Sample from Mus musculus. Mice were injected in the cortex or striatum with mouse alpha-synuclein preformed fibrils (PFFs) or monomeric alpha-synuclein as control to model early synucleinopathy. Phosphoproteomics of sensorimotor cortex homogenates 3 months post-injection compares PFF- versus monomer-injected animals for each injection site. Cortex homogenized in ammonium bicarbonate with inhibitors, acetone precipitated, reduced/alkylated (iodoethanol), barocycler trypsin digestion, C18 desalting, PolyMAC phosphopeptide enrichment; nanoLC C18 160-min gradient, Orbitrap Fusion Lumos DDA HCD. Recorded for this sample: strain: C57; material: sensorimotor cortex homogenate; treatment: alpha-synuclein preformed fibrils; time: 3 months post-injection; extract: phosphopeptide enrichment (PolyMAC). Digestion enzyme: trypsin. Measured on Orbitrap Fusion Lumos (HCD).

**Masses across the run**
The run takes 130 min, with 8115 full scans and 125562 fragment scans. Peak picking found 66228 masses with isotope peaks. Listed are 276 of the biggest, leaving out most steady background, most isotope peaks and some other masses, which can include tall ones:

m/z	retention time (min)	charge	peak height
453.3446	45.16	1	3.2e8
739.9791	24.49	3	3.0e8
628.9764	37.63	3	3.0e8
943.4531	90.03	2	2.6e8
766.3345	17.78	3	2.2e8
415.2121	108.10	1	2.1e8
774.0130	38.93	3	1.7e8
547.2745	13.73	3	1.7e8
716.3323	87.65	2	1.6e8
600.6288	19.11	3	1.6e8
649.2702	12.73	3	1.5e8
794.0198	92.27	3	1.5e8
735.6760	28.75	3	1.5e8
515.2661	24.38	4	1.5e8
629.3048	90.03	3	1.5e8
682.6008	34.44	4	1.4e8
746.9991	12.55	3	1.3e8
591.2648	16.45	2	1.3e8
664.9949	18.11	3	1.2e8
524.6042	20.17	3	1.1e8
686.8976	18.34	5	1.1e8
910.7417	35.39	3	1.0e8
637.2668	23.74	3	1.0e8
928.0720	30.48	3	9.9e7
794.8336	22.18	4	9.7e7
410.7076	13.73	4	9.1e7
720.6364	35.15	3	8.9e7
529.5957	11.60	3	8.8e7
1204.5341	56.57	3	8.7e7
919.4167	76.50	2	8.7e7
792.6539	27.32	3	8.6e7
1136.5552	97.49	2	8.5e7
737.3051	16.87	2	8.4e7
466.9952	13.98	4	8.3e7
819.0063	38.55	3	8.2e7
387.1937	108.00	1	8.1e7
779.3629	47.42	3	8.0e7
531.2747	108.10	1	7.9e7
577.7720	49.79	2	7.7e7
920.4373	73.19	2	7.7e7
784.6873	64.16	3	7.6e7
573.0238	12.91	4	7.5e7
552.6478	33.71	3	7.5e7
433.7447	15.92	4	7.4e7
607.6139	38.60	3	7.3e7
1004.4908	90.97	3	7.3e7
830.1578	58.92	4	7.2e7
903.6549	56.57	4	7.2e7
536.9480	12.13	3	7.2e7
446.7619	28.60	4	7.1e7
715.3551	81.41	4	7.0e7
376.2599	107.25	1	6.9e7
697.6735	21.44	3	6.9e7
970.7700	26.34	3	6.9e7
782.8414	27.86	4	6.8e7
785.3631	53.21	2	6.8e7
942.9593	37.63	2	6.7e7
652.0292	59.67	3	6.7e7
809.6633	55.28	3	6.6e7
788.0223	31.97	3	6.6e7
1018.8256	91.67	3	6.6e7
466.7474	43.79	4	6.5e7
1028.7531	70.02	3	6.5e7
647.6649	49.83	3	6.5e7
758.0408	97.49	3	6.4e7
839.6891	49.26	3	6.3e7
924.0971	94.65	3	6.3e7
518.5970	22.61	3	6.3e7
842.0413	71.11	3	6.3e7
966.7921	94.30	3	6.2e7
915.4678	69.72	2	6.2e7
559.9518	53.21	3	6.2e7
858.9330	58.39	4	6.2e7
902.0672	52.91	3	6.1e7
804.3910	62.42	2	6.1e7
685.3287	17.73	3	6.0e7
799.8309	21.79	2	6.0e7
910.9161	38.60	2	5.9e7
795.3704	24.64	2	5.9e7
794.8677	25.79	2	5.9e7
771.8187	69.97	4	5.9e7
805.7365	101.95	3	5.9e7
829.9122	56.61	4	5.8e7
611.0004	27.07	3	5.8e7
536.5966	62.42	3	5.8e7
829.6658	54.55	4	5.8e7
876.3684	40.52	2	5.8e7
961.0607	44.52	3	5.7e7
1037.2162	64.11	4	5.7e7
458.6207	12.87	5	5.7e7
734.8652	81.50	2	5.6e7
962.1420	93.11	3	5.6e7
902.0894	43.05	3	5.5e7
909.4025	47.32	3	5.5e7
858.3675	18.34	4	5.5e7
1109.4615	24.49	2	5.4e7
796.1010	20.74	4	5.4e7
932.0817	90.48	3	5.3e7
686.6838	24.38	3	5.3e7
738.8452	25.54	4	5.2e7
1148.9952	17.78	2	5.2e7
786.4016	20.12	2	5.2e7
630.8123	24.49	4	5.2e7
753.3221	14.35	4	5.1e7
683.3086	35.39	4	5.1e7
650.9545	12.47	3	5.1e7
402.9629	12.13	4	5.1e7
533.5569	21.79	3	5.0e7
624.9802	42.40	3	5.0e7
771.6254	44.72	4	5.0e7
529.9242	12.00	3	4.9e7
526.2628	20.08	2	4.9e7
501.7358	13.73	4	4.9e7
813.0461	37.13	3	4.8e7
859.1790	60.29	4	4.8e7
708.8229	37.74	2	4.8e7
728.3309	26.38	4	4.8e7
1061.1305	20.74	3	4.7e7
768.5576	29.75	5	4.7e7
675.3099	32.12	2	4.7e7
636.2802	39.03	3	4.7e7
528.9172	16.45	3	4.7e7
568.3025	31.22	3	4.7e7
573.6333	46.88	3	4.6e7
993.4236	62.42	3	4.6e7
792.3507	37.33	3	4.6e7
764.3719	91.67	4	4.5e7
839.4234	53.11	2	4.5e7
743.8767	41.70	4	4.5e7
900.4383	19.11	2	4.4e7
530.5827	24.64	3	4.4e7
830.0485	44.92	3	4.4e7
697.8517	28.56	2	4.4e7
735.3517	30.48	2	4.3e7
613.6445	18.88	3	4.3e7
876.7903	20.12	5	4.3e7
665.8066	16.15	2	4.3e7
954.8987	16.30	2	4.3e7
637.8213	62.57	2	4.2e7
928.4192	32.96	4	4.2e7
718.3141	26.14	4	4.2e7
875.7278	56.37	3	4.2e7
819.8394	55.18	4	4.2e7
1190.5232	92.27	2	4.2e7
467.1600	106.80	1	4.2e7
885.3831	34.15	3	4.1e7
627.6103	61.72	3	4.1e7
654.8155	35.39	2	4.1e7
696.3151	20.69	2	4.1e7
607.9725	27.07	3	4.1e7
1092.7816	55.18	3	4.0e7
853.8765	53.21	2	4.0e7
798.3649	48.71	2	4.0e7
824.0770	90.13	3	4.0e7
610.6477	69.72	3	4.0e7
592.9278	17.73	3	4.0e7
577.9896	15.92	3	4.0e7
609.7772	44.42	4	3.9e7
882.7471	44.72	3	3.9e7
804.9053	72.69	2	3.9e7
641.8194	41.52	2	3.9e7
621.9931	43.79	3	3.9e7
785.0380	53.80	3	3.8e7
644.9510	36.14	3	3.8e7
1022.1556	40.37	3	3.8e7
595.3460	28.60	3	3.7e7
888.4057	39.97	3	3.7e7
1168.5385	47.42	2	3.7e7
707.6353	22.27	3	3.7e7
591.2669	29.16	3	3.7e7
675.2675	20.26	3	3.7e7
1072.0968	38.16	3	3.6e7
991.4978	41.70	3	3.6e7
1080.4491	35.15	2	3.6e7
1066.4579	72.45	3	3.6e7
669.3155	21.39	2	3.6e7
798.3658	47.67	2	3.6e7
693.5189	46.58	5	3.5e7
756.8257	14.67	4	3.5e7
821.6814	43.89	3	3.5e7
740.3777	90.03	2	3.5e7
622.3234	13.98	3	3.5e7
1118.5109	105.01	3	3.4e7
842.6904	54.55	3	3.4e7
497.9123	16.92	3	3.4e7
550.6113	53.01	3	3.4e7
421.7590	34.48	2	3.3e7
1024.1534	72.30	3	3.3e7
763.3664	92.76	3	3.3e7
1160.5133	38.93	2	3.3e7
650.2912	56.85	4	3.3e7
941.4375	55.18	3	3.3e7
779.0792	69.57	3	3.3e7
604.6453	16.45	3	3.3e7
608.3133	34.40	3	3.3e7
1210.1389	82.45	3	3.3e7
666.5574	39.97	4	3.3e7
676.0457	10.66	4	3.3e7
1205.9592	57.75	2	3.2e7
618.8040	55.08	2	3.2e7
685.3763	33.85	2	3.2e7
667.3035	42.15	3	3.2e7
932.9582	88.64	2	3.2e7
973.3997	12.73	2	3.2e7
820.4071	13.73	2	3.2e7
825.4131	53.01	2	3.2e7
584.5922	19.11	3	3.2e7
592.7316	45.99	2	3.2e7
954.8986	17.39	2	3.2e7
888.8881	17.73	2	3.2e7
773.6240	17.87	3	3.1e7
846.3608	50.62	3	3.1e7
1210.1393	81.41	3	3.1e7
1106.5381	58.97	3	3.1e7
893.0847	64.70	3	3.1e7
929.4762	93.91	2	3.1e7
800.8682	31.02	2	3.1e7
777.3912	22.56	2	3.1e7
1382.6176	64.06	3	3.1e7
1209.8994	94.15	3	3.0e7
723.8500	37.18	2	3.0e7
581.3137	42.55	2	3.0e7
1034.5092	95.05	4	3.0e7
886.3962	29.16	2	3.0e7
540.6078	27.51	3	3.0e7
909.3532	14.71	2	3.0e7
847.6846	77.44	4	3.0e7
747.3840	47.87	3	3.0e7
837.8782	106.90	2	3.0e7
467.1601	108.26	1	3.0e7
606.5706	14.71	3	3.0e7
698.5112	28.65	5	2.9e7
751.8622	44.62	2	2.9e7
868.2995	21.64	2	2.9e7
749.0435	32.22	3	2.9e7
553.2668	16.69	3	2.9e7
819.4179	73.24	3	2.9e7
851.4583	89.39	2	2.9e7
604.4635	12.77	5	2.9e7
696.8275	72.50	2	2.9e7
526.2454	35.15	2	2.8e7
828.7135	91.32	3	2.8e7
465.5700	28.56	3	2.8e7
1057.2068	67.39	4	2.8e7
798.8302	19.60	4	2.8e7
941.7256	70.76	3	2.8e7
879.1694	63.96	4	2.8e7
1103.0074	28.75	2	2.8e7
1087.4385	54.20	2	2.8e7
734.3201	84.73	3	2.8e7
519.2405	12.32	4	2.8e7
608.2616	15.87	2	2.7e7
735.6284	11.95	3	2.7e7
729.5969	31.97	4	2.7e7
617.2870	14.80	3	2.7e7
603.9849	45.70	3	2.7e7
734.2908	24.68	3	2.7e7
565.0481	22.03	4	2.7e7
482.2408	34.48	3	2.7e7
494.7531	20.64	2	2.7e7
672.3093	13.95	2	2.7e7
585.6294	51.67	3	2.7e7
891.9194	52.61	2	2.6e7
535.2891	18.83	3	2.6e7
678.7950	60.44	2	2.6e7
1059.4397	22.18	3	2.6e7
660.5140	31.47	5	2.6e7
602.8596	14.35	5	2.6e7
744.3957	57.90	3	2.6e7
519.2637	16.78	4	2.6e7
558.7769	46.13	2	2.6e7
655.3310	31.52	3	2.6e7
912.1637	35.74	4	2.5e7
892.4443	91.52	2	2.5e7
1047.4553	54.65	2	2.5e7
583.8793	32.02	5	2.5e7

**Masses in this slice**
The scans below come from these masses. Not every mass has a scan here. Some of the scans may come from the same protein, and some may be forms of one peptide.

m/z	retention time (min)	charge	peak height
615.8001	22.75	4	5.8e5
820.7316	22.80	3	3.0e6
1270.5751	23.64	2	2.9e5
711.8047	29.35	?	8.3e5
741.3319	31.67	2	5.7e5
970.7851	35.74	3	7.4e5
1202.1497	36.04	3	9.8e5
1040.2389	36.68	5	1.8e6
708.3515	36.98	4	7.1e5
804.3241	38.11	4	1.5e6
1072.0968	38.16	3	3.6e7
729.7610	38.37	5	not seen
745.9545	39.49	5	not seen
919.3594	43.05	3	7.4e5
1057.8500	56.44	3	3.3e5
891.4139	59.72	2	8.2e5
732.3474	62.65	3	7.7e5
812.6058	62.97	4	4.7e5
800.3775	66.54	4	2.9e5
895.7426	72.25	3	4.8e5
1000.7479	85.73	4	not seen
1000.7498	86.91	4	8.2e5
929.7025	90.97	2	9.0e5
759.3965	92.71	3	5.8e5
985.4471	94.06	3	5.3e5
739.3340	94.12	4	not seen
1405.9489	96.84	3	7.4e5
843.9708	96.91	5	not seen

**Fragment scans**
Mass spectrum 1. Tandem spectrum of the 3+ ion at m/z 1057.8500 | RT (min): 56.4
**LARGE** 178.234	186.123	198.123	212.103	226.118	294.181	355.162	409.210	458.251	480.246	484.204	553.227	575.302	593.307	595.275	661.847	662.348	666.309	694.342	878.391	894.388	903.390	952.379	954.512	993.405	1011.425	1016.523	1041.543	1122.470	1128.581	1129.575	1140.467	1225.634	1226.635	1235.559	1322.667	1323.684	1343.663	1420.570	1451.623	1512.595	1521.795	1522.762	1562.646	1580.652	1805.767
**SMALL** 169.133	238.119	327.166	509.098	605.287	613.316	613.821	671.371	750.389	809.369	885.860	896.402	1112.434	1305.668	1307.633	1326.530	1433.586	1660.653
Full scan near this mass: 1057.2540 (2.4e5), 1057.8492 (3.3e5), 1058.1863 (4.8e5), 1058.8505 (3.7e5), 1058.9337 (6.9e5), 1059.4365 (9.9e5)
Labelled peaks:
458.251: y3+ +PWR
671.371: y6+ +GGV
954.512: y9+ +PSV
1041.543: y10+ +S
1128.581: y11+ +S
1225.634: y12+ +P
613.316: y12++
1322.667: y13+ +P
661.847: y13++
593.307: b6+
1305.668: y13-NH3+
238.119: b3-H2O+
575.302: b6-H2O+
1016.523: b10-H3PO4+
226.118: int PAG
327.166: int PAGT
480.246: int PTPPS
613.821: y12++ 13C
662.348: y13++ 13C
1129.575: y11+ 13C
1226.635: y12+ 13C
Proposed peptide: GTPVHTPKES(ph)PAGTPNPTPPSSPSVGGVPWR
Confidence: 0.40
Next best: GTPVHTPKESPAGT(ph)PNPTPPSSPSVGGVPWR, probability 0.25; GTPVHTPKESPAGTPNPT(ph)PPSSPSVGGVPWR, probability 0.25
The fragments leave the site open.

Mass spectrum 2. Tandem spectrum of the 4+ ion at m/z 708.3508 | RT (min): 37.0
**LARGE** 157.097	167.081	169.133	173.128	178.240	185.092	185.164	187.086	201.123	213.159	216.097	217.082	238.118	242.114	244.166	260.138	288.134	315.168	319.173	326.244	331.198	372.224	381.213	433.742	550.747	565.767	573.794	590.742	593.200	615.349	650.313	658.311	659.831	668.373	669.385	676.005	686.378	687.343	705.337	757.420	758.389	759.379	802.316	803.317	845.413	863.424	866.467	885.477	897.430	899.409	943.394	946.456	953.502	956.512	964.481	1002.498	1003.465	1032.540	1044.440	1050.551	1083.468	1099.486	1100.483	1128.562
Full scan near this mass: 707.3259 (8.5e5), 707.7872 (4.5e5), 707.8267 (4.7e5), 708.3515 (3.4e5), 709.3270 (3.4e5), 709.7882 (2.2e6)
Labelled peaks:
372.224: y3+ +PQK
668.373: y6+ +PAQ
866.467: y8+ +PT
433.742: y8++
953.502: y9+ +S
1050.551: y10+ +P
658.311: b6+
897.430: b9+ +PAA
1032.540: y10-H2O+
Proposed peptide: AAEEKEPAAPAS(ph)PAPSPVPSPTPAQPQK
Confidence: 0.60
Next best: AAEEKEPAAPASPAPS(ph)PVPSPTPAQPQK, probability 0.25
The fragments leave the site open.

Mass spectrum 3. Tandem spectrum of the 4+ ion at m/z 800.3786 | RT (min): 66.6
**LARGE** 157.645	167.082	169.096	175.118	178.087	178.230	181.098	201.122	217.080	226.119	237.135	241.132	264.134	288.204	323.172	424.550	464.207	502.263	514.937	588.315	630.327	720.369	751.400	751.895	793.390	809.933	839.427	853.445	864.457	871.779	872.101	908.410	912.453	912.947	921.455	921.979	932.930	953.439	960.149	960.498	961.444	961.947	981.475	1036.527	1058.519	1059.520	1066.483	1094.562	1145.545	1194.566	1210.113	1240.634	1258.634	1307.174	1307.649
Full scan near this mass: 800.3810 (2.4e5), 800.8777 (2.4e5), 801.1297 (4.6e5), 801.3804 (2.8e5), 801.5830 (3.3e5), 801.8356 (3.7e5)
Labelled peaks:
175.118: y1+ +R
502.263: y4+ +PET
630.327: y5+ +Q
793.390: y6+ +Y
908.410: y7+ +D
1066.483: y9+ +SA
1058.519: b9+
961.444: b17++
1145.545: b21++
1258.634: y11-H2O+
912.453: b8-NH3+
1194.566: b22-NH3++
961.947: b17++ 13C
1059.520: b9+ 13C
Proposed peptide: ETDRLINSELGS(ph)PSRADPLSADYQPETR selected as M+1
Confidence: 0.55
Next best: ET(ph)DRLINSELGSPSRADPLSADYQPETR selected as M+1, probability 0.20; ETDRLINSELGSPS(ph)RADPLSADYQPETR selected as M+1, probability 0.10; ETDRLINS(ph)ELGSPSRADPLSADYQPETR selected as M+1, probability 0.05
The fragments leave the site open.

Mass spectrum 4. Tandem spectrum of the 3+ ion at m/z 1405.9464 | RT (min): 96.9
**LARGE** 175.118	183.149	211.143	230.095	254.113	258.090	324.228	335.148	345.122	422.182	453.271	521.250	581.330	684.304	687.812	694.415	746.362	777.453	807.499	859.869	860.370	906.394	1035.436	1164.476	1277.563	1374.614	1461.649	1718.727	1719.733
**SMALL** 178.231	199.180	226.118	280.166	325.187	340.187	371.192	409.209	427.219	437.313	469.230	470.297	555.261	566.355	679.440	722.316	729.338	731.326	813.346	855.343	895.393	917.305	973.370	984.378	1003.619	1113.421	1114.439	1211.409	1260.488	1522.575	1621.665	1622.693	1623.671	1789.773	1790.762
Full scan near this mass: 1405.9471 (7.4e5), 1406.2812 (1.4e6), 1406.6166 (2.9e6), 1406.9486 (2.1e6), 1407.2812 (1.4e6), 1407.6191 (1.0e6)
Labelled peaks:
175.118: y1+ +R
335.148: y2+ +C(cam)
422.182: y3+ +S
521.250: y4+ +V
746.362: y6+ +PQ
906.394: y7+ +C(cam)
1035.436: y8+ +E
1164.476: y9+ +E
1277.563: y10+ +L
1374.614: y11+ +P
687.812: y11++
1461.649: y12+ +S
731.326: y12++
1621.665: y13+ +C(cam)
1718.727: y14+ +P
859.869: y14++
1789.773: y15+ +A
895.393: y15++
324.228: b3+ +LIP
437.313: b4+ +L
679.440: b6+ +LE
807.499: b7+ +Q
1003.619: b9+ +PV
729.338: y6-NH3+
722.316: y12-H2O++
199.180: a2+
183.149: int IP-CO
211.143: int IP
226.118: int QP
230.095: int PC(cam)-CO
258.090: int PC(cam)
325.187: int QPV
340.187: int PLE
345.122: int PC(cam)S
371.192: int LEQ
427.219: int PVTE
453.271: int PLLE
469.230: int PLEE
555.261: int PC(cam)SPL
581.330: int PLLEQ
684.304: int PC(cam)SPLE
860.370: y14++ 13C
1719.733: y14+ 13C
1790.762: y15+ 13C
Proposed peptide: LIPLLEQPVTEDDS(ph)EEEFFDAPC(cam)SPLEEC(cam)PQVSC(cam)R
Confidence: 0.55
Next best: LIPLLEQPVT(ph)EDDSEEEFFDAPC(cam)SPLEEC(cam)PQVSC(cam)R, probability 0.40
The fragments leave the site open.

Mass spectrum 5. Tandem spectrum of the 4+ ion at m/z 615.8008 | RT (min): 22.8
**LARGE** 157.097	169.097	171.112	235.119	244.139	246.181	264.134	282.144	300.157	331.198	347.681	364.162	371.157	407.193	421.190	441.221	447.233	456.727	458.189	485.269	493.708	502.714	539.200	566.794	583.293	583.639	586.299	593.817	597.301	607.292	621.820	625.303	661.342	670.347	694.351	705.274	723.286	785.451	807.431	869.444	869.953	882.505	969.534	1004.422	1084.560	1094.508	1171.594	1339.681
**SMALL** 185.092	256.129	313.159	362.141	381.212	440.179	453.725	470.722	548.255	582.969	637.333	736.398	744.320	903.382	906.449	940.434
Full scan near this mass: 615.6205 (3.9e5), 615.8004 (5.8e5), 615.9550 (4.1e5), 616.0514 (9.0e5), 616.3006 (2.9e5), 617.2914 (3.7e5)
Labelled peaks:
246.181: y2+ +VK
785.451: y7+
882.505: y8+ +P
969.534: y9+ +S
485.269: y9++
1084.560: y10+ +D
1171.594: y11+ +S
586.299: y11++
621.820: y12++ +A
1339.681: y13+ +P
670.347: y13++
447.233: y13+++
869.444: y17++
244.139: b2+ +RS
539.200: b4+ +S(ph)Q
723.286: b6+ +PS
362.141: b6++
661.342: y13-H2O++
313.159: b3-H3PO4+
441.221: b4-H3PO4+
625.303: b6-H3PO4+
705.274: b6-H2O+
903.382: b8-H2O+
1004.422: b9-H2O+
502.714: b9-H2O++
157.097: int PS-CO
169.097: int PA
185.092: int PS
256.129: int PAS
264.134: int PSP-H2O
282.144: int PSP
300.157: int PTT
371.157: int PASD
458.189: int PASDS
637.333: int PPAKQD
869.953: y17++ 13C
Proposed peptide: RSS(ph)QPSPTTVPASDSPPAKQDVK
Confidence: 0.85
Next best: RS(ph)SQPSPTTVPASDSPPAKQDVK, probability 0.10
The fragments leave the site open.

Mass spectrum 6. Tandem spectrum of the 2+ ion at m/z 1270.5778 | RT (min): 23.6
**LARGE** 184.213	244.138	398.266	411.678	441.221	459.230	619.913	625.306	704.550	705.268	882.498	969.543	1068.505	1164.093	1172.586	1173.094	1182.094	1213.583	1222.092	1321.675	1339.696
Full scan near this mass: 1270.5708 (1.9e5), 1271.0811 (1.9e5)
Labelled peaks:
882.498: y8+
969.543: y9+ +S
1339.696: y13+
244.138: b2+ +RS
459.230: b4+ +SQ
1321.675: y13-H2O+
441.221: b4-H2O+
625.306: b6-H3PO4+
705.268: b6-H2O+
Proposed peptide: RSSQPS(ph)PTT(ph)VPASDSPPAKQDVK
Confidence: 0.25
Next best: RSSQPS(ph)PT(ph)TVPASDSPPAKQDVK, probability 0.15; RSS(ph)QPS(ph)PTTVPASDSPPAKQDVK, probability 0.10; RS(ph)SQPS(ph)PTTVPASDSPPAKQDVK, probability 0.10
The fragments leave the site open.

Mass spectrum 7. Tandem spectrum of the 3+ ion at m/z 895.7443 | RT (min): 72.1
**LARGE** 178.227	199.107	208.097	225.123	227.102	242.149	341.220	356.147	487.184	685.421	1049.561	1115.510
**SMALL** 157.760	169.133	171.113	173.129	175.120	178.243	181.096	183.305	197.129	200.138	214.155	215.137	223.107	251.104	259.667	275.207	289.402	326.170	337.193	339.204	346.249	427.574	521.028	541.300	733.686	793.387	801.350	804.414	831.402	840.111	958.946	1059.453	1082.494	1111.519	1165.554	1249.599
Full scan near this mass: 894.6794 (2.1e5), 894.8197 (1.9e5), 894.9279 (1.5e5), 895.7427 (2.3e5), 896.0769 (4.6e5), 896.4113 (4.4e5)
Labelled peaks:
275.207: y2+ +KK
346.249: y3+ +A
685.421: y6+ +PEL
1165.554: y10+
242.149: b2+ +LQ
341.220: b3+ +V
225.123: b2-NH3+
214.155: a2+
356.147: int PEE
487.184: int PEEM
Proposed peptide: LQVPTPEEMSNLT(ph)PESS(ph)PELAKK
Confidence: 0.45
Next best: LQVPT(ph)PEEMSNLTPESS(ph)PELAKK, probability 0.15; LQVPTPEEMSNLT(ph)PES(ph)SPELAKK, probability 0.10; LQVPTPEEMS(ph)NLTPESS(ph)PELAKK, probability 0.10
The fragments leave the site open.

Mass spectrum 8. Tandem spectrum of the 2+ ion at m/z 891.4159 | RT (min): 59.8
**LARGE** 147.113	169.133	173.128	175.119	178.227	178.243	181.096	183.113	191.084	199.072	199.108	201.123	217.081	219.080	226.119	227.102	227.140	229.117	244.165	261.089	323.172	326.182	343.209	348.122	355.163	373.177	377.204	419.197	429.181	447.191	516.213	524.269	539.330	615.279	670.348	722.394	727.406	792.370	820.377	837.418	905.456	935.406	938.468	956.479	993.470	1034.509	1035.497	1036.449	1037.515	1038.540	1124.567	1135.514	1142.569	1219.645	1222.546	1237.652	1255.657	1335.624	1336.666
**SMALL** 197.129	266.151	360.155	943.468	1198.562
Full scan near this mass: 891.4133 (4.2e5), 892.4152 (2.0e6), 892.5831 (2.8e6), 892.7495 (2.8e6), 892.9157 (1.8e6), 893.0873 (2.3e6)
Labelled peaks:
175.119: y1+ +R
343.209: y3+ +PA
539.330: y5+ +PV
820.377: y8+ +GGS(ph)
935.406: y9+ +D
1036.449: y10+ +T
1135.514: y11+ +V
1222.546: y12+ +S
1335.624: y13+ +L
219.080: b2+ +SM
348.122: b3+ +E
447.191: b4+ +V
326.182: y3-NH3+
722.394: y8-H3PO4+
837.418: y9-H3PO4+
938.468: y10-H3PO4+
1124.567: y12-H3PO4+
1237.652: y13-H3PO4+
429.181: b4-H2O+
191.084: a2+
419.197: a4+
169.133: int PV-CO
173.128: int LS-CO
183.113: int LS-H2O
197.129: int PV
199.072: int TD-H2O
201.123: int LS
217.081: int TD
229.117: int EV
261.089: int ME
Proposed peptide: SMEVLSVTDGGS(ph)PVPAR
Confidence: 0.99
Next best: none

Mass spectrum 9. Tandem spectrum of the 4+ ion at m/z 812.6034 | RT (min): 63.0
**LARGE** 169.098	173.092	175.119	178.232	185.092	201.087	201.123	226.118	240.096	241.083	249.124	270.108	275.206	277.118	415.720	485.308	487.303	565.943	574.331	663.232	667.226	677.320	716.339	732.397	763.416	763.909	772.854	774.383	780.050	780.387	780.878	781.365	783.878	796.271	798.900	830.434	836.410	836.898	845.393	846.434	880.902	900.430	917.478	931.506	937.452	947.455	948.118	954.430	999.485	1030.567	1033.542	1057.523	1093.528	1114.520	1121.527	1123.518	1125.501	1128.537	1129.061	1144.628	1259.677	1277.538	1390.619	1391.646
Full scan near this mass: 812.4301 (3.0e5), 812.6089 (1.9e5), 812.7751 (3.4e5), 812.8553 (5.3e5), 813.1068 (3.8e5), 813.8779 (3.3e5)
Labelled peaks:
175.119: y1+ +R
487.303: y4+ +PSK
574.331: y5+ +S
732.397: y7+ +SA
846.434: y8+ +N
917.478: y9+ +A
1030.567: y10+ +L
1144.628: y11+ +N
716.339: y14++ +GDD
780.878: y15++ +E
845.393: y16++ +E
880.902: y17++ +A
937.452: y18++ +I
201.123: a2+
Proposed peptide: DIKFDDS(ph)DTEQIAEEGDDNLANSASPSKR
Confidence: 0.65
Next best: DIKFDDSDT(ph)EQIAEEGDDNLANSASPSKR, probability 0.25
The fragments leave the site open.

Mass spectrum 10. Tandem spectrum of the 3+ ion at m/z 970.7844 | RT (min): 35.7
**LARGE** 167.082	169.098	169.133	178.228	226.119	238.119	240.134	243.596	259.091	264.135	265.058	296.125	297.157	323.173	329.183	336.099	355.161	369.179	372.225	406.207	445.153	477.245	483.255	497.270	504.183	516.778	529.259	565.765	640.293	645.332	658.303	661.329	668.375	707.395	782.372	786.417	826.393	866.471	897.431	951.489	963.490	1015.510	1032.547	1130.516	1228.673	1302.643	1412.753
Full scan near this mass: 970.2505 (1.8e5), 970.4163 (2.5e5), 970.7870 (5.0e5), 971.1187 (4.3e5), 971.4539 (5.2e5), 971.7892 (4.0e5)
Labelled peaks:
372.225: y3+ +PQK
668.375: y6+ +PAQ
866.471: y8+ +PT
1130.516: y10+ +PS(ph)
565.765: y10++
529.259: b5+
658.303: b6+ +E
826.393: b8+ +PA
897.431: b9+ +A
483.255: y4-NH3+
1032.547: y10-H3PO4+
516.778: y10-H3PO4++
1228.673: y12-H3PO4+
1412.753: y14-H3PO4+
640.293: b6-H2O+
369.179: b7-H2O++
1302.643: b14-H3PO4+
169.098: int PA
226.119: int QP
240.134: int PAA
259.091: int EE
265.058: int S(ph)P
297.157: int PAQ
504.183: int PAS(ph)PA
Proposed peptide: AAEEKEPAAPAS(ph)PAPSPVPS(ph)PTPAQPQK
Confidence: 0.90
Next best: none

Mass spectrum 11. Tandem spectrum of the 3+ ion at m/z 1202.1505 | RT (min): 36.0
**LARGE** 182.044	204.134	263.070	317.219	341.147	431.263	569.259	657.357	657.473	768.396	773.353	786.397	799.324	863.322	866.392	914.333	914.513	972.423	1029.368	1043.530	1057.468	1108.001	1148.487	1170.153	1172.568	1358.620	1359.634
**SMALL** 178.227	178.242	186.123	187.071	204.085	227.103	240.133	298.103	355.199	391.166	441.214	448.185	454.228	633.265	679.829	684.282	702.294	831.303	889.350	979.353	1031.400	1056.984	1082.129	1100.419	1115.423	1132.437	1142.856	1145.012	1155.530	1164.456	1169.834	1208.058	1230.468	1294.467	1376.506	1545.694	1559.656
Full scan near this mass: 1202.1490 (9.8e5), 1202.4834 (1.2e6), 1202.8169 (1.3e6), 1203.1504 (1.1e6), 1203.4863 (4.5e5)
Labelled peaks:
204.134: y2+ +GK
317.219: y3+ +L
431.263: y4+ +N
657.357: y6+ +PE
786.397: y7+ +E
1043.530: y9+ +EK
1172.568: y10+ +E
1358.620: y12+ +GE
679.829: y12++
263.070: b2+ +DM(ox)
391.166: b3+ +K
448.185: b4+ +G
633.265: b6+ +GQ
863.322: b8+ +DD
186.123: y2-H2O+
768.396: y7-H2O+
1056.984: y20-H3PO4++
799.324: b8-CH4SO+
1100.419: b11-CH4SO+
1376.506: b13-H2O+
187.071: int DA
227.103: int EP
341.147: int PEN
355.199: int KEP
454.228: int PENL
1359.634: y12+ 13C
Proposed peptide: DM(ox)KGGQDDDDAETGLT(ph)EGEGEGEEEKEPENLGK
Confidence: 0.70
Next best: DM(ox)KGGQDDDDAET(ph)GLTEGEGEGEEEKEPENLGK, probability 0.20
The fragments leave the site open.

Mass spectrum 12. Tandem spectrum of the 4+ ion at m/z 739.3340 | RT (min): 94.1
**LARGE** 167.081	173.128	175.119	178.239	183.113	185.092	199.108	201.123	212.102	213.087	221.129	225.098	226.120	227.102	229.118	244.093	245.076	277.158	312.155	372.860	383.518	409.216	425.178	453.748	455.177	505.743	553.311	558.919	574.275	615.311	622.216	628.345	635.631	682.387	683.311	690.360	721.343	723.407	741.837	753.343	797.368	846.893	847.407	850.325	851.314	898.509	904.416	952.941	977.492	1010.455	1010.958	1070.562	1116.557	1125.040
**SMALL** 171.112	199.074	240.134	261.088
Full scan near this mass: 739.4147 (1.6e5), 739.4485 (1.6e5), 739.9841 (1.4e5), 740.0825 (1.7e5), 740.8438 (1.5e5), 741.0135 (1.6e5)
Labelled peaks:
175.119: y1+ +R
753.343: y5+
505.743: y8++ +SLG
574.275: y9++ +H
683.311: y11++ +SM
797.368: y13++ +LD
846.893: y14++ +V
904.416: y15++ +D
952.941: y16++ +P
635.631: y16+++
1010.455: y17++ +D
201.123: b2+ +SL
183.113: b2-H2O+
173.128: a2+
171.112: int LG
185.092: int DP-CO
213.087: int DP
225.098: int HS
229.118: int DI
245.076: int ED
312.155: int PDV
622.216: int PS(ph)LED
1010.958: y17++ 13C
Proposed peptide: SLPS(ph)LEDIDPDVLDSMHSLGC(cam)FRDR
Confidence: 0.70
Next best: S(ph)LPSLEDIDPDVLDSMHSLGC(cam)FRDR, probability 0.15
The fragments leave the site open.

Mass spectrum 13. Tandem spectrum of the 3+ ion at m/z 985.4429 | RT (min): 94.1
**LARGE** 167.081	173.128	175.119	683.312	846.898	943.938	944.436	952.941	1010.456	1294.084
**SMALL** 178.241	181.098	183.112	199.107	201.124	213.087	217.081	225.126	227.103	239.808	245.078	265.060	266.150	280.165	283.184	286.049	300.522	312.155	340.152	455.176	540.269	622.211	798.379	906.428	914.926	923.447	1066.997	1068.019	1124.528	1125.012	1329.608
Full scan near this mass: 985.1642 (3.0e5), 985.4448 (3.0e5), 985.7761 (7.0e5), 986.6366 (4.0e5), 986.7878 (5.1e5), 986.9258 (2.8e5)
Labelled peaks:
175.119: y1+ +R
923.447: y7+
683.312: y11++
846.898: y14++ +VLD
952.941: y16++ +PD
1010.456: y17++ +D
1066.997: y18++ +I
201.124: b2+ +SL
906.428: y7-NH3+
943.938: y16-H2O++
944.436: y16-NH3++
183.112: b2-H2O+
280.165: b3-H2O+
173.128: a2+
213.087: int DP
217.081: int ED-CO
245.078: int ED
265.060: int PS(ph)
312.155: int PDV
540.269: int PDVLD
622.211: int PS(ph)LED
Proposed peptide: SLPS(ph)LEDIDPDVLDSMHSLGC(cam)FRDR
Confidence: 0.60
Next best: S(ph)LPSLEDIDPDVLDSMHSLGC(cam)FRDR, probability 0.30
The fragments leave the site open.

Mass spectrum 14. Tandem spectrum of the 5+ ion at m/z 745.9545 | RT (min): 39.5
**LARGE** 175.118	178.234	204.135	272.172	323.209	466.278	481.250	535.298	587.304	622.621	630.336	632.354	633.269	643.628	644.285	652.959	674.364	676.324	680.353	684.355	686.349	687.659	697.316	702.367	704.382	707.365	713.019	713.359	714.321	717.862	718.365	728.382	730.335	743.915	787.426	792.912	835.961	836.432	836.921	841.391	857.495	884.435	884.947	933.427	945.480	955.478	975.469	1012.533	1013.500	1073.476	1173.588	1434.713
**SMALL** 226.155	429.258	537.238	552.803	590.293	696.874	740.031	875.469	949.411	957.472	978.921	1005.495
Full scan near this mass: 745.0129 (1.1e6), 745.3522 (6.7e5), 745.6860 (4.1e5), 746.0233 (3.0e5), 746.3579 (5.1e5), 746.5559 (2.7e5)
Labelled peaks:
175.118: y1+ +R
272.172: y2+ +P
633.269: y5+ +PPS(ph)
955.478: y8+ +PPK
792.912: y15++
836.432: y16++ +S
884.947: y17++ +P
590.293: y17+++
1013.500: y19++ +PC(cam)
978.921: b17++
652.959: b17+++
714.321: b19+++ +PS
535.298: y5-H3PO4+
841.391: y7-NH3+
857.495: y8-H3PO4+
429.258: y8-H3PO4++
707.365: y13-NH3++
743.915: y15-H3PO4++
787.426: y16-H3PO4++
835.961: y17-H3PO4++
481.250: b5-H3PO4+
323.209: int PPK
Proposed peptide: ARPSS(ph)PSTTWHRPASPC(cam)PSPGPGHALPPKPPS(ph)PR selected as M+1
Confidence: 0.50
Next best: ARPS(ph)SPSTTWHRPASPC(cam)PSPGPGHALPPKPPS(ph)PR selected as M+1, probability 0.15; ARPSSPSTTWHRPAS(ph)PC(cam)PSPGPGHALPPKPPS(ph)PR selected as M+1, probability 0.15
The fragments leave the site open.

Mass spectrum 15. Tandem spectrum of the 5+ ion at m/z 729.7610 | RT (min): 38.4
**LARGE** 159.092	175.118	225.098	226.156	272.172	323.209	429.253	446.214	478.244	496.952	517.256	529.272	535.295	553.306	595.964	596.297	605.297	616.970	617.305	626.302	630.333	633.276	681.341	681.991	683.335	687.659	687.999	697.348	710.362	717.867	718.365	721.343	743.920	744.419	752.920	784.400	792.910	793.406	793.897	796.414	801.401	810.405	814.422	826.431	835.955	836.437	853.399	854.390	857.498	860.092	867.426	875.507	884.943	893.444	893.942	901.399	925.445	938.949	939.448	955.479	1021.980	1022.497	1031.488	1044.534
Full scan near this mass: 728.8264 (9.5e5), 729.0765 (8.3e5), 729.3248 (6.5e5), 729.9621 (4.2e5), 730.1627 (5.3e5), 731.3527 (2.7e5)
Labelled peaks:
175.118: y1+ +R
272.172: y2+ +P
633.276: y5+ +PPS(ph)
955.479: y8+ +PPK
478.244: y8++
792.910: y15++
836.437: y16++ +S
884.943: y17++ +P
683.335: b7+
784.400: b8+ +T
810.405: b15++
938.949: b17++ +PC(cam)
626.302: b17+++
687.659: b19+++ +PS
535.295: y5-H3PO4+
857.498: y8-H3PO4+
429.253: y8-H3PO4++
743.920: y15-H3PO4++
835.955: y17-H3PO4++
867.426: b9-H2O+
801.401: b15-H2O++
1021.980: b19-H2O++
226.156: int PK
323.209: int PPK
446.214: int PGPGH
517.256: int PGPGHA
159.092: imm. W
687.999: b19+++ 13C
744.419: y15-H3PO4++ 13C
793.406: y15++ 13C
939.448: b17++ 13C
Proposed peptide: ARPSSPSTTWHRPASPC(cam)PSPGPGHALPPKPPS(ph)PR
Confidence: 0.90
Next best: none

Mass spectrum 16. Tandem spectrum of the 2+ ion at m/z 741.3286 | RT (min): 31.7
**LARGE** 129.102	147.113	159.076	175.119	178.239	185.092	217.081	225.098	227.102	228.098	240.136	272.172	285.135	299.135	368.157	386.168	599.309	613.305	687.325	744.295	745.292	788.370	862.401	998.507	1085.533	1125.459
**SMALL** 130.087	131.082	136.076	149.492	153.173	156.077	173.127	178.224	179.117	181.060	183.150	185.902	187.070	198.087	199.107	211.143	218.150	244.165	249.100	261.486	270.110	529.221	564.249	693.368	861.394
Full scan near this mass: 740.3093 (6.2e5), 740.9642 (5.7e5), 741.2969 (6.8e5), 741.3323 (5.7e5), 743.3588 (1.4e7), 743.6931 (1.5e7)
Labelled peaks:
175.119: y1+ +R
272.172: y2+ +P
687.325: y6+
788.370: y7+ +T
998.507: y9+ +PL
1085.533: y10+ +S
159.076: b2+ +SA
613.305: y12-H3PO4++
228.098: b3-H3PO4+
299.135: b4-H3PO4+
386.168: b5-H3PO4+
131.082: a2+
183.150: int PL-CO
185.092: int SP
199.107: int TP
211.143: int PL
Proposed peptide: SAS(ph)ASPLTPC(cam)SAPR
Confidence: 0.90
Next best: SASAS(ph)PLTPC(cam)SAPR, probability 0.10
The fragments leave the site open.

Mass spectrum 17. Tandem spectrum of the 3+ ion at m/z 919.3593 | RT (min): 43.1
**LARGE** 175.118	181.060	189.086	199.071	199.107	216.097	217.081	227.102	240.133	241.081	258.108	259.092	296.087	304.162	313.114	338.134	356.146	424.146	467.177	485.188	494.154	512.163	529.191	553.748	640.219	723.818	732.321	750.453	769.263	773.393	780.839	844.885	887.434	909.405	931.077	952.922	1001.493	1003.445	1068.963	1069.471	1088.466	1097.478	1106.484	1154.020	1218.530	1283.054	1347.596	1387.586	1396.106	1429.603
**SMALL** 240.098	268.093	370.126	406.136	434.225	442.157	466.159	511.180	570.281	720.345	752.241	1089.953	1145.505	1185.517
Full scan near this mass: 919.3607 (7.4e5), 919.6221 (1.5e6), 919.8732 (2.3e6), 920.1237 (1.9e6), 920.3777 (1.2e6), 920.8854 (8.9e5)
Labelled peaks:
434.225: y4+
216.097: b2+ +SQ
199.071: b2-NH3+
Proposed peptide: SQS(ph)EEQSEASSEHLEQFT(ph)QSAEK
Confidence: 0.15
Next best: SQSEEQSEASS(ph)EHLEQFT(ph)QSAEK, probability 0.05; SQSEEQSEAS(ph)SEHLEQFT(ph)QSAEK, probability 0.05; SQSEEQS(ph)EASSEHLEQFT(ph)QSAEK, probability 0.05
The fragments leave the site open.

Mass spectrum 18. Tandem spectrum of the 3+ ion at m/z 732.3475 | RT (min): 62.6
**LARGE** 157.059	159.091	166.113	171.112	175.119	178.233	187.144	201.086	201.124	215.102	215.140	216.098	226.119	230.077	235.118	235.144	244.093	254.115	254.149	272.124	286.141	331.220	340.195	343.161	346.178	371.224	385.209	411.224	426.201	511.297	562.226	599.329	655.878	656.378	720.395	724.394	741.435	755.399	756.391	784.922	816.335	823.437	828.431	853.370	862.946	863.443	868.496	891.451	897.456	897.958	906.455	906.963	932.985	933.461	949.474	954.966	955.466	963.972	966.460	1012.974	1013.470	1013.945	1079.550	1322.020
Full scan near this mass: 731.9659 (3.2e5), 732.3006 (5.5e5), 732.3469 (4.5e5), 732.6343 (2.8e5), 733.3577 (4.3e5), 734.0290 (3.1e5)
Labelled peaks:
175.119: y1+ +R
331.220: y2+ +R
166.113: y2++
741.435: y6+
371.224: y6++
599.329: y10++
655.878: y11++ +I
720.395: y12++ +E
784.922: y13++ +E
828.431: y14++ +S
955.466: y16++ +SS(ph)
1012.974: y17++ +D
171.112: b2+ +AV
286.141: b3+ +D
862.946: y15-H3PO4++
906.455: y16-H3PO4++
963.972: y17-H3PO4++
411.224: int PVVD
656.378: y11++ 13C
863.443: y15-H3PO4++ 13C
906.963: y16-H3PO4++ 13C
1013.470: y17++ 13C
Proposed peptide: AVDSS(ph)SEEIEVEVPVVDRR
Confidence: 0.90
Next best: AVDS(ph)SSEEIEVEVPVVDRR, probability 0.05
The fragments leave the site open.

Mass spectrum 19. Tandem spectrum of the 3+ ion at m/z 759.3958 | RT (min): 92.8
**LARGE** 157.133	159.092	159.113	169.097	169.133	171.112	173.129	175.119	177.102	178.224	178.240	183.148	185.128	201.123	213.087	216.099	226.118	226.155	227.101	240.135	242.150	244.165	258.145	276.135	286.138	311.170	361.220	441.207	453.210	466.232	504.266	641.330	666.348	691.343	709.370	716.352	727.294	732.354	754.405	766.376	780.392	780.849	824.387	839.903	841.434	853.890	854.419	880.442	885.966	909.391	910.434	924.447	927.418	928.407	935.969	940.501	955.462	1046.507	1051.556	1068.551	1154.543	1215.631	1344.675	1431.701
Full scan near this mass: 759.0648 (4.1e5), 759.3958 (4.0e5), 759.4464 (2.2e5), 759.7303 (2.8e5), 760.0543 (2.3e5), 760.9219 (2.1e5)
Labelled peaks:
504.266: y4+
641.330: y5+ +H
754.405: y6+ +L
841.434: y7+ +S
940.501: y8+ +V
1068.551: y9+ +Q
1215.631: y10+ +F
1344.675: y11+ +E
1431.701: y12+ +S
716.352: y12++
880.442: y15++ +SQL
1046.507: y18++ +GFQ
185.128: b2+ +AI
242.150: b3+ +G
732.354: b7+
258.145: y2-H2O+
1051.556: y9-NH3+
935.969: y16-NH3++
157.133: a2+
453.210: int SLHD
Proposed peptide: AIGFQSQLSEFQVSLHDLEK
Confidence: 0.90
Next best: none

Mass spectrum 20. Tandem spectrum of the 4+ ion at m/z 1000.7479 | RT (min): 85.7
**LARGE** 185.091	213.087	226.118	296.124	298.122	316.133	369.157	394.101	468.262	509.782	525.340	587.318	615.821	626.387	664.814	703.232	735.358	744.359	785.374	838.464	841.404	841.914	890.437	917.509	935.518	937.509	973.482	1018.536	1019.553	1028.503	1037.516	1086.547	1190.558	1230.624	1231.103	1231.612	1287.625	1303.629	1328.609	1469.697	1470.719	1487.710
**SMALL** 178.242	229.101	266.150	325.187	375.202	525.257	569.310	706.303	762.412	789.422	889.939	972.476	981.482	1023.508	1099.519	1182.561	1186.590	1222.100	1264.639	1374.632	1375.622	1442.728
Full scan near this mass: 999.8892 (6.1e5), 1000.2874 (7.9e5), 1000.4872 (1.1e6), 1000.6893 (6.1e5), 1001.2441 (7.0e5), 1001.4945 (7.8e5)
Labelled peaks:
525.340: y5+
626.387: y6+ +T
838.464: y8+ +PD
935.518: y9+ +P
468.262: y9++
1328.609: y12+ +PDT(ph)
664.814: y12++
972.476: y37++++
1303.629: b12+
1487.710: b14+ +PS
744.359: b14++
841.404: b16++ +PP
889.939: b17++ +P
1037.516: b20++ +PPT
1442.728: b28++
917.509: y9-H2O+
1099.519: y10-NH3+
509.782: y10-H3PO4++
1230.624: y12-H3PO4+
615.821: y12-H3PO4++
1469.697: b14-H2O+
735.358: b14-H2O++
1028.503: b20-H2O++
185.091: int PS
213.087: int DP
226.118: int PQ
229.101: int PM
266.150: int PPA
298.122: int PMS-H2O
316.133: int PMS
394.101: int PDT(ph)
587.318: int PPPPPT
703.232: int PDT(ph)PPD
890.437: b17++ 13C
Proposed peptide: IPQEPRPSPEGDPSPPPPPTPMSALVPDT(ph)PPDTPPALK
Confidence: 0.90
Next best: none

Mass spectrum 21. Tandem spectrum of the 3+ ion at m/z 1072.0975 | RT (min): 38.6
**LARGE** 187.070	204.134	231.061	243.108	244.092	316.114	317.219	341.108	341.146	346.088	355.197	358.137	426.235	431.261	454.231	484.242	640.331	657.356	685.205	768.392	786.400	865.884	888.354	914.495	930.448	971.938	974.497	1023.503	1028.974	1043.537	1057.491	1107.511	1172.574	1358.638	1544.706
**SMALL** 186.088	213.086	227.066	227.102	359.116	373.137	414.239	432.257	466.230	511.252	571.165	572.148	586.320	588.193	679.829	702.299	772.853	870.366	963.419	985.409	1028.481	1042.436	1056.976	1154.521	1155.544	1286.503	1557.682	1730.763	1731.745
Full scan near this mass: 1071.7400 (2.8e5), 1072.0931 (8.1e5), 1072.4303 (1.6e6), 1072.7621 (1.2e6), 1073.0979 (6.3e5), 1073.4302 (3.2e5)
Labelled peaks:
204.134: y2+ +GK
317.219: y3+ +L
431.261: y4+ +N
657.356: y6+ +PE
786.400: y7+ +E
914.495: y8+ +K
1043.537: y9+ +E
1172.574: y10+ +E
1358.638: y12+ +GE
679.829: y12++
1544.706: y14+ +GE
772.853: y14++
1730.763: y16+ +GE
865.884: y16++
243.108: b3+ +GGQ
358.137: b4+ +D
588.193: b6+ +DD
414.239: y4-NH3+
640.331: y6-NH3+
768.392: y7-H2O+
1155.544: y10-NH3+
971.938: y18-H3PO4++
1028.481: y19-H3PO4++
1056.976: y20-H3PO4++
1107.511: y21-H3PO4++
341.108: b4-NH3+
571.165: b6-NH3+
685.205: b7-H2O+
186.088: int GQ
187.070: int DA
227.102: int EP
231.061: int DD
244.092: int QD
316.114: int DAE
341.146: int PEN
346.088: int DDD
355.197: int KEP
373.137: int EGEG
454.231: int PENL
484.242: int EKEP
511.252: int PENLG
1028.974: y19-H3PO4++ 13C
Proposed peptide: GGQDDDDAETGLT(ph)EGEGEGEEEKEPENLGK
Confidence: 0.95
Next best: none

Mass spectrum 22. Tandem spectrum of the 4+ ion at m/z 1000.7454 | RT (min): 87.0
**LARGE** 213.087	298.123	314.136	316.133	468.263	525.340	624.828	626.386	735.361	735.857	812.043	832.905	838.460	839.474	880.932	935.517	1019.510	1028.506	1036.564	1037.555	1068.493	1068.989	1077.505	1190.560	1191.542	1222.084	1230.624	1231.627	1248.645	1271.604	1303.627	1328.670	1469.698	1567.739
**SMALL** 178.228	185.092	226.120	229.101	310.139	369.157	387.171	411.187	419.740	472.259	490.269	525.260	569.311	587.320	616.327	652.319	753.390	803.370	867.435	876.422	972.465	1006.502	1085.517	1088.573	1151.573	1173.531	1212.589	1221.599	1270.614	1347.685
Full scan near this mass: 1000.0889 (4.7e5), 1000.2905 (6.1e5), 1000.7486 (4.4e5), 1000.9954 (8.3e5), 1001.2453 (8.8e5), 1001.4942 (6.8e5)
Same precursor as scan 20. A modification may sit on another residue here, which would move the fragments between the two sites. Shared peaks include scan 20's b12+, y5+, y6+, y8+, y9+, y9++ and y37++++.
Labelled peaks:
525.340: y5+
626.386: y6+ +T
838.460: y8+ +PD
419.740: y8++
935.517: y9+ +P
468.263: y9++
1036.564: y10+ +T
1248.645: y12+ +PD
624.828: y12++
972.465: y37++++
1303.627: b12+
652.319: b12++
1077.505: b20++
1191.542: b22++ +PM
1230.624: y12-H2O+
1231.627: y12-NH3+
1469.698: b14-H3PO4+
735.361: b14-H3PO4++
880.932: b17-H3PO4++
1028.506: b20-H3PO4++
1068.493: b20-H2O++
1068.989: b20-NH3++
1221.599: b24-H3PO4++
185.092: int PS
213.087: int DP
226.120: int PQ
229.101: int PM
298.123: int PMS-H2O
310.139: int PPD
314.136: int SPE
316.133: int PMS
387.171: int PMSA
411.187: int PSPE
490.269: int PPPPT
587.320: int PPPPPT
735.857: b14-H3PO4++ 13C
Proposed peptide: IPQEPRPSPEGDPS(ph)PPPPPTPMSALVPDTPPDTPPALK
Confidence: 0.85
Next best: none

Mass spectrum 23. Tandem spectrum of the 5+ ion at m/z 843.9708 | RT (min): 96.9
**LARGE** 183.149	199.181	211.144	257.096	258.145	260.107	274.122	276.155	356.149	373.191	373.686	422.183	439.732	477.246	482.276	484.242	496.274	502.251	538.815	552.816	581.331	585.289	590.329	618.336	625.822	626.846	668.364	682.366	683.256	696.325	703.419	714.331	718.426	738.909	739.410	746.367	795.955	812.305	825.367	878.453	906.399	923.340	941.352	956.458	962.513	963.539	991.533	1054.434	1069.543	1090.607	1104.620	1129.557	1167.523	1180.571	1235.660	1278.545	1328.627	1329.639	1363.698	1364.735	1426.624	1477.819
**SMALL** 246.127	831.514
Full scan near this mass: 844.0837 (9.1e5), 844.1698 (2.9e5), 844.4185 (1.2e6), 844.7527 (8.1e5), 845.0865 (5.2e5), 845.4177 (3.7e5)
Labelled peaks:
422.183: y3+ +SC(cam)R
746.367: y6+ +PQV
373.686: y6++
906.399: y7+ +C(cam)
199.181: a2+
Proposed peptide: LIPLLEQPVTEDDSEEEFFDAPC(cam)S(ph)PLEEC(cam)PQVSC(cam)R
Confidence: 0.25
Next best: LIPLLEQPVTEDDS(ph)EEEFFDAPC(cam)SPLEEC(cam)PQVSC(cam)R, probability 0.20; LIPLLEQPVT(ph)EDDSEEEFFDAPC(cam)SPLEEC(cam)PQVSC(cam)R, probability 0.15
The fragments leave the site open.

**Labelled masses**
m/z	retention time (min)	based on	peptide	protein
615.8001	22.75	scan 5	RSS(ph)QPSPTTVPASDSPPAKQDVK (site uncertain)	Map7d1
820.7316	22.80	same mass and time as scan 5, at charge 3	RSS(ph)QPSPTTVPASDSPPAKQDVK (site uncertain)	Map7d1
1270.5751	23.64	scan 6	RSSQPS(ph)PTT(ph)VPASDSPPAKQDVK (only a guess)	Map7d1, if the peptide is right
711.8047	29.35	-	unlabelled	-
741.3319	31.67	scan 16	SAS(ph)ASPLTPC(cam)SAPR (site uncertain)	Map7d1
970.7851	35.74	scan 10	AAEEKEPAAPAS(ph)PAPSPVPS(ph)PTPAQPQK	Map7d1
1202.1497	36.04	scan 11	DM(ox)KGGQDDDDAETGLT(ph)EGEGEGEEEKEPENLGK (site uncertain)	Syt2
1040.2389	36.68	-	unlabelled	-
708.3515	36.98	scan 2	AAEEKEPAAPAS(ph)PAPSPVPSPTPAQPQK (site uncertain)	Map7d1
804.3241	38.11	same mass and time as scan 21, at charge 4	GGQDDDDAETGLT(ph)EGEGEGEEEKEPENLGK	Syt2
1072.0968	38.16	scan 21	GGQDDDDAETGLT(ph)EGEGEGEEEKEPENLGK	Syt2
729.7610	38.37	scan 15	ARPSSPSTTWHRPASPC(cam)PSPGPGHALPPKPPS(ph)PR	Map7d1
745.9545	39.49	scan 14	ARPSS(ph)PSTTWHRPASPC(cam)PSPGPGHALPPKPPS(ph)PR selected as M+1 (uncertain)	Map7d1, if the peptide is right
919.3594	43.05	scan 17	SQS(ph)EEQSEASSEHLEQFT(ph)QSAEK (only a guess)	Fam169a, if the peptide is right
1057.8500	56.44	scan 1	GTPVHTPKES(ph)PAGTPNPTPPSSPSVGGVPWR (site uncertain)	Brsk2
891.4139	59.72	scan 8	SMEVLSVTDGGS(ph)PVPAR	Brsk2
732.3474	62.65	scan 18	AVDSS(ph)SEEIEVEVPVVDRR (site uncertain)	Fam169a
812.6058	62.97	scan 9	DIKFDDS(ph)DTEQIAEEGDDNLANSASPSKR (site uncertain)	Pikfyve
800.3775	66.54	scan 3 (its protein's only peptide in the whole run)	ETDRLINSELGS(ph)PSRADPLSADYQPETR selected as M+1 (site uncertain)	Hgsnat (rests on one peptide)
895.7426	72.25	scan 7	LQVPTPEEMSNLT(ph)PESS(ph)PELAKK (only a guess)	Brsk2, if the peptide is right
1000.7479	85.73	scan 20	IPQEPRPSPEGDPSPPPPPTPMSALVPDT(ph)PPDTPPALK	Map7d1
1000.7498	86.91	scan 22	IPQEPRPSPEGDPS(ph)PPPPPTPMSALVPDTPPDTPPALK	Map7d1
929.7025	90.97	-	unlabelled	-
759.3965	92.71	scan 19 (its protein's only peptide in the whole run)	AIGFQSQLSEFQVSLHDLEK	Exog (rests on one peptide)
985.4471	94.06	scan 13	SLPS(ph)LEDIDPDVLDSMHSLGC(cam)FRDR (site uncertain)	Brsk2
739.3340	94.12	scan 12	SLPS(ph)LEDIDPDVLDSMHSLGC(cam)FRDR (site uncertain)	Brsk2
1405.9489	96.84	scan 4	LIPLLEQPVTEDDS(ph)EEEFFDAPC(cam)SPLEEC(cam)PQVSC(cam)R (site uncertain)	Vps13a
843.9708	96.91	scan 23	LIPLLEQPVTEDDSEEEFFDAPC(cam)S(ph)PLEEC(cam)PQVSC(cam)R (only a guess)	Vps13a, if the peptide is right

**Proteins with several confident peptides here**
- Scans 1, 8, 12 and 13: 3 peptides of Serine/threonine-protein kinase BRSK2 (Brsk2, Q69Z98). These scans cover residues 292-316, 383-399 and 447-477 of its 735 residues. Scan 7 may belong here too.
- Scans 2, 5, 10, 15, 16, 20 and 22: 5 peptides of MAP7 domain-containing protein 1 (Map7d1, A2AJI0). These scans cover residues 21-58, 113-135, 366-379, 465-498 and 533-560 of its 846 residues. Scans 6 and 14 may belong here too.
- Scans 11 and 21: 2 peptides of Synaptotagmin-2 (Syt2, P46097). These scans cover residues 113-145 of its 422 residues.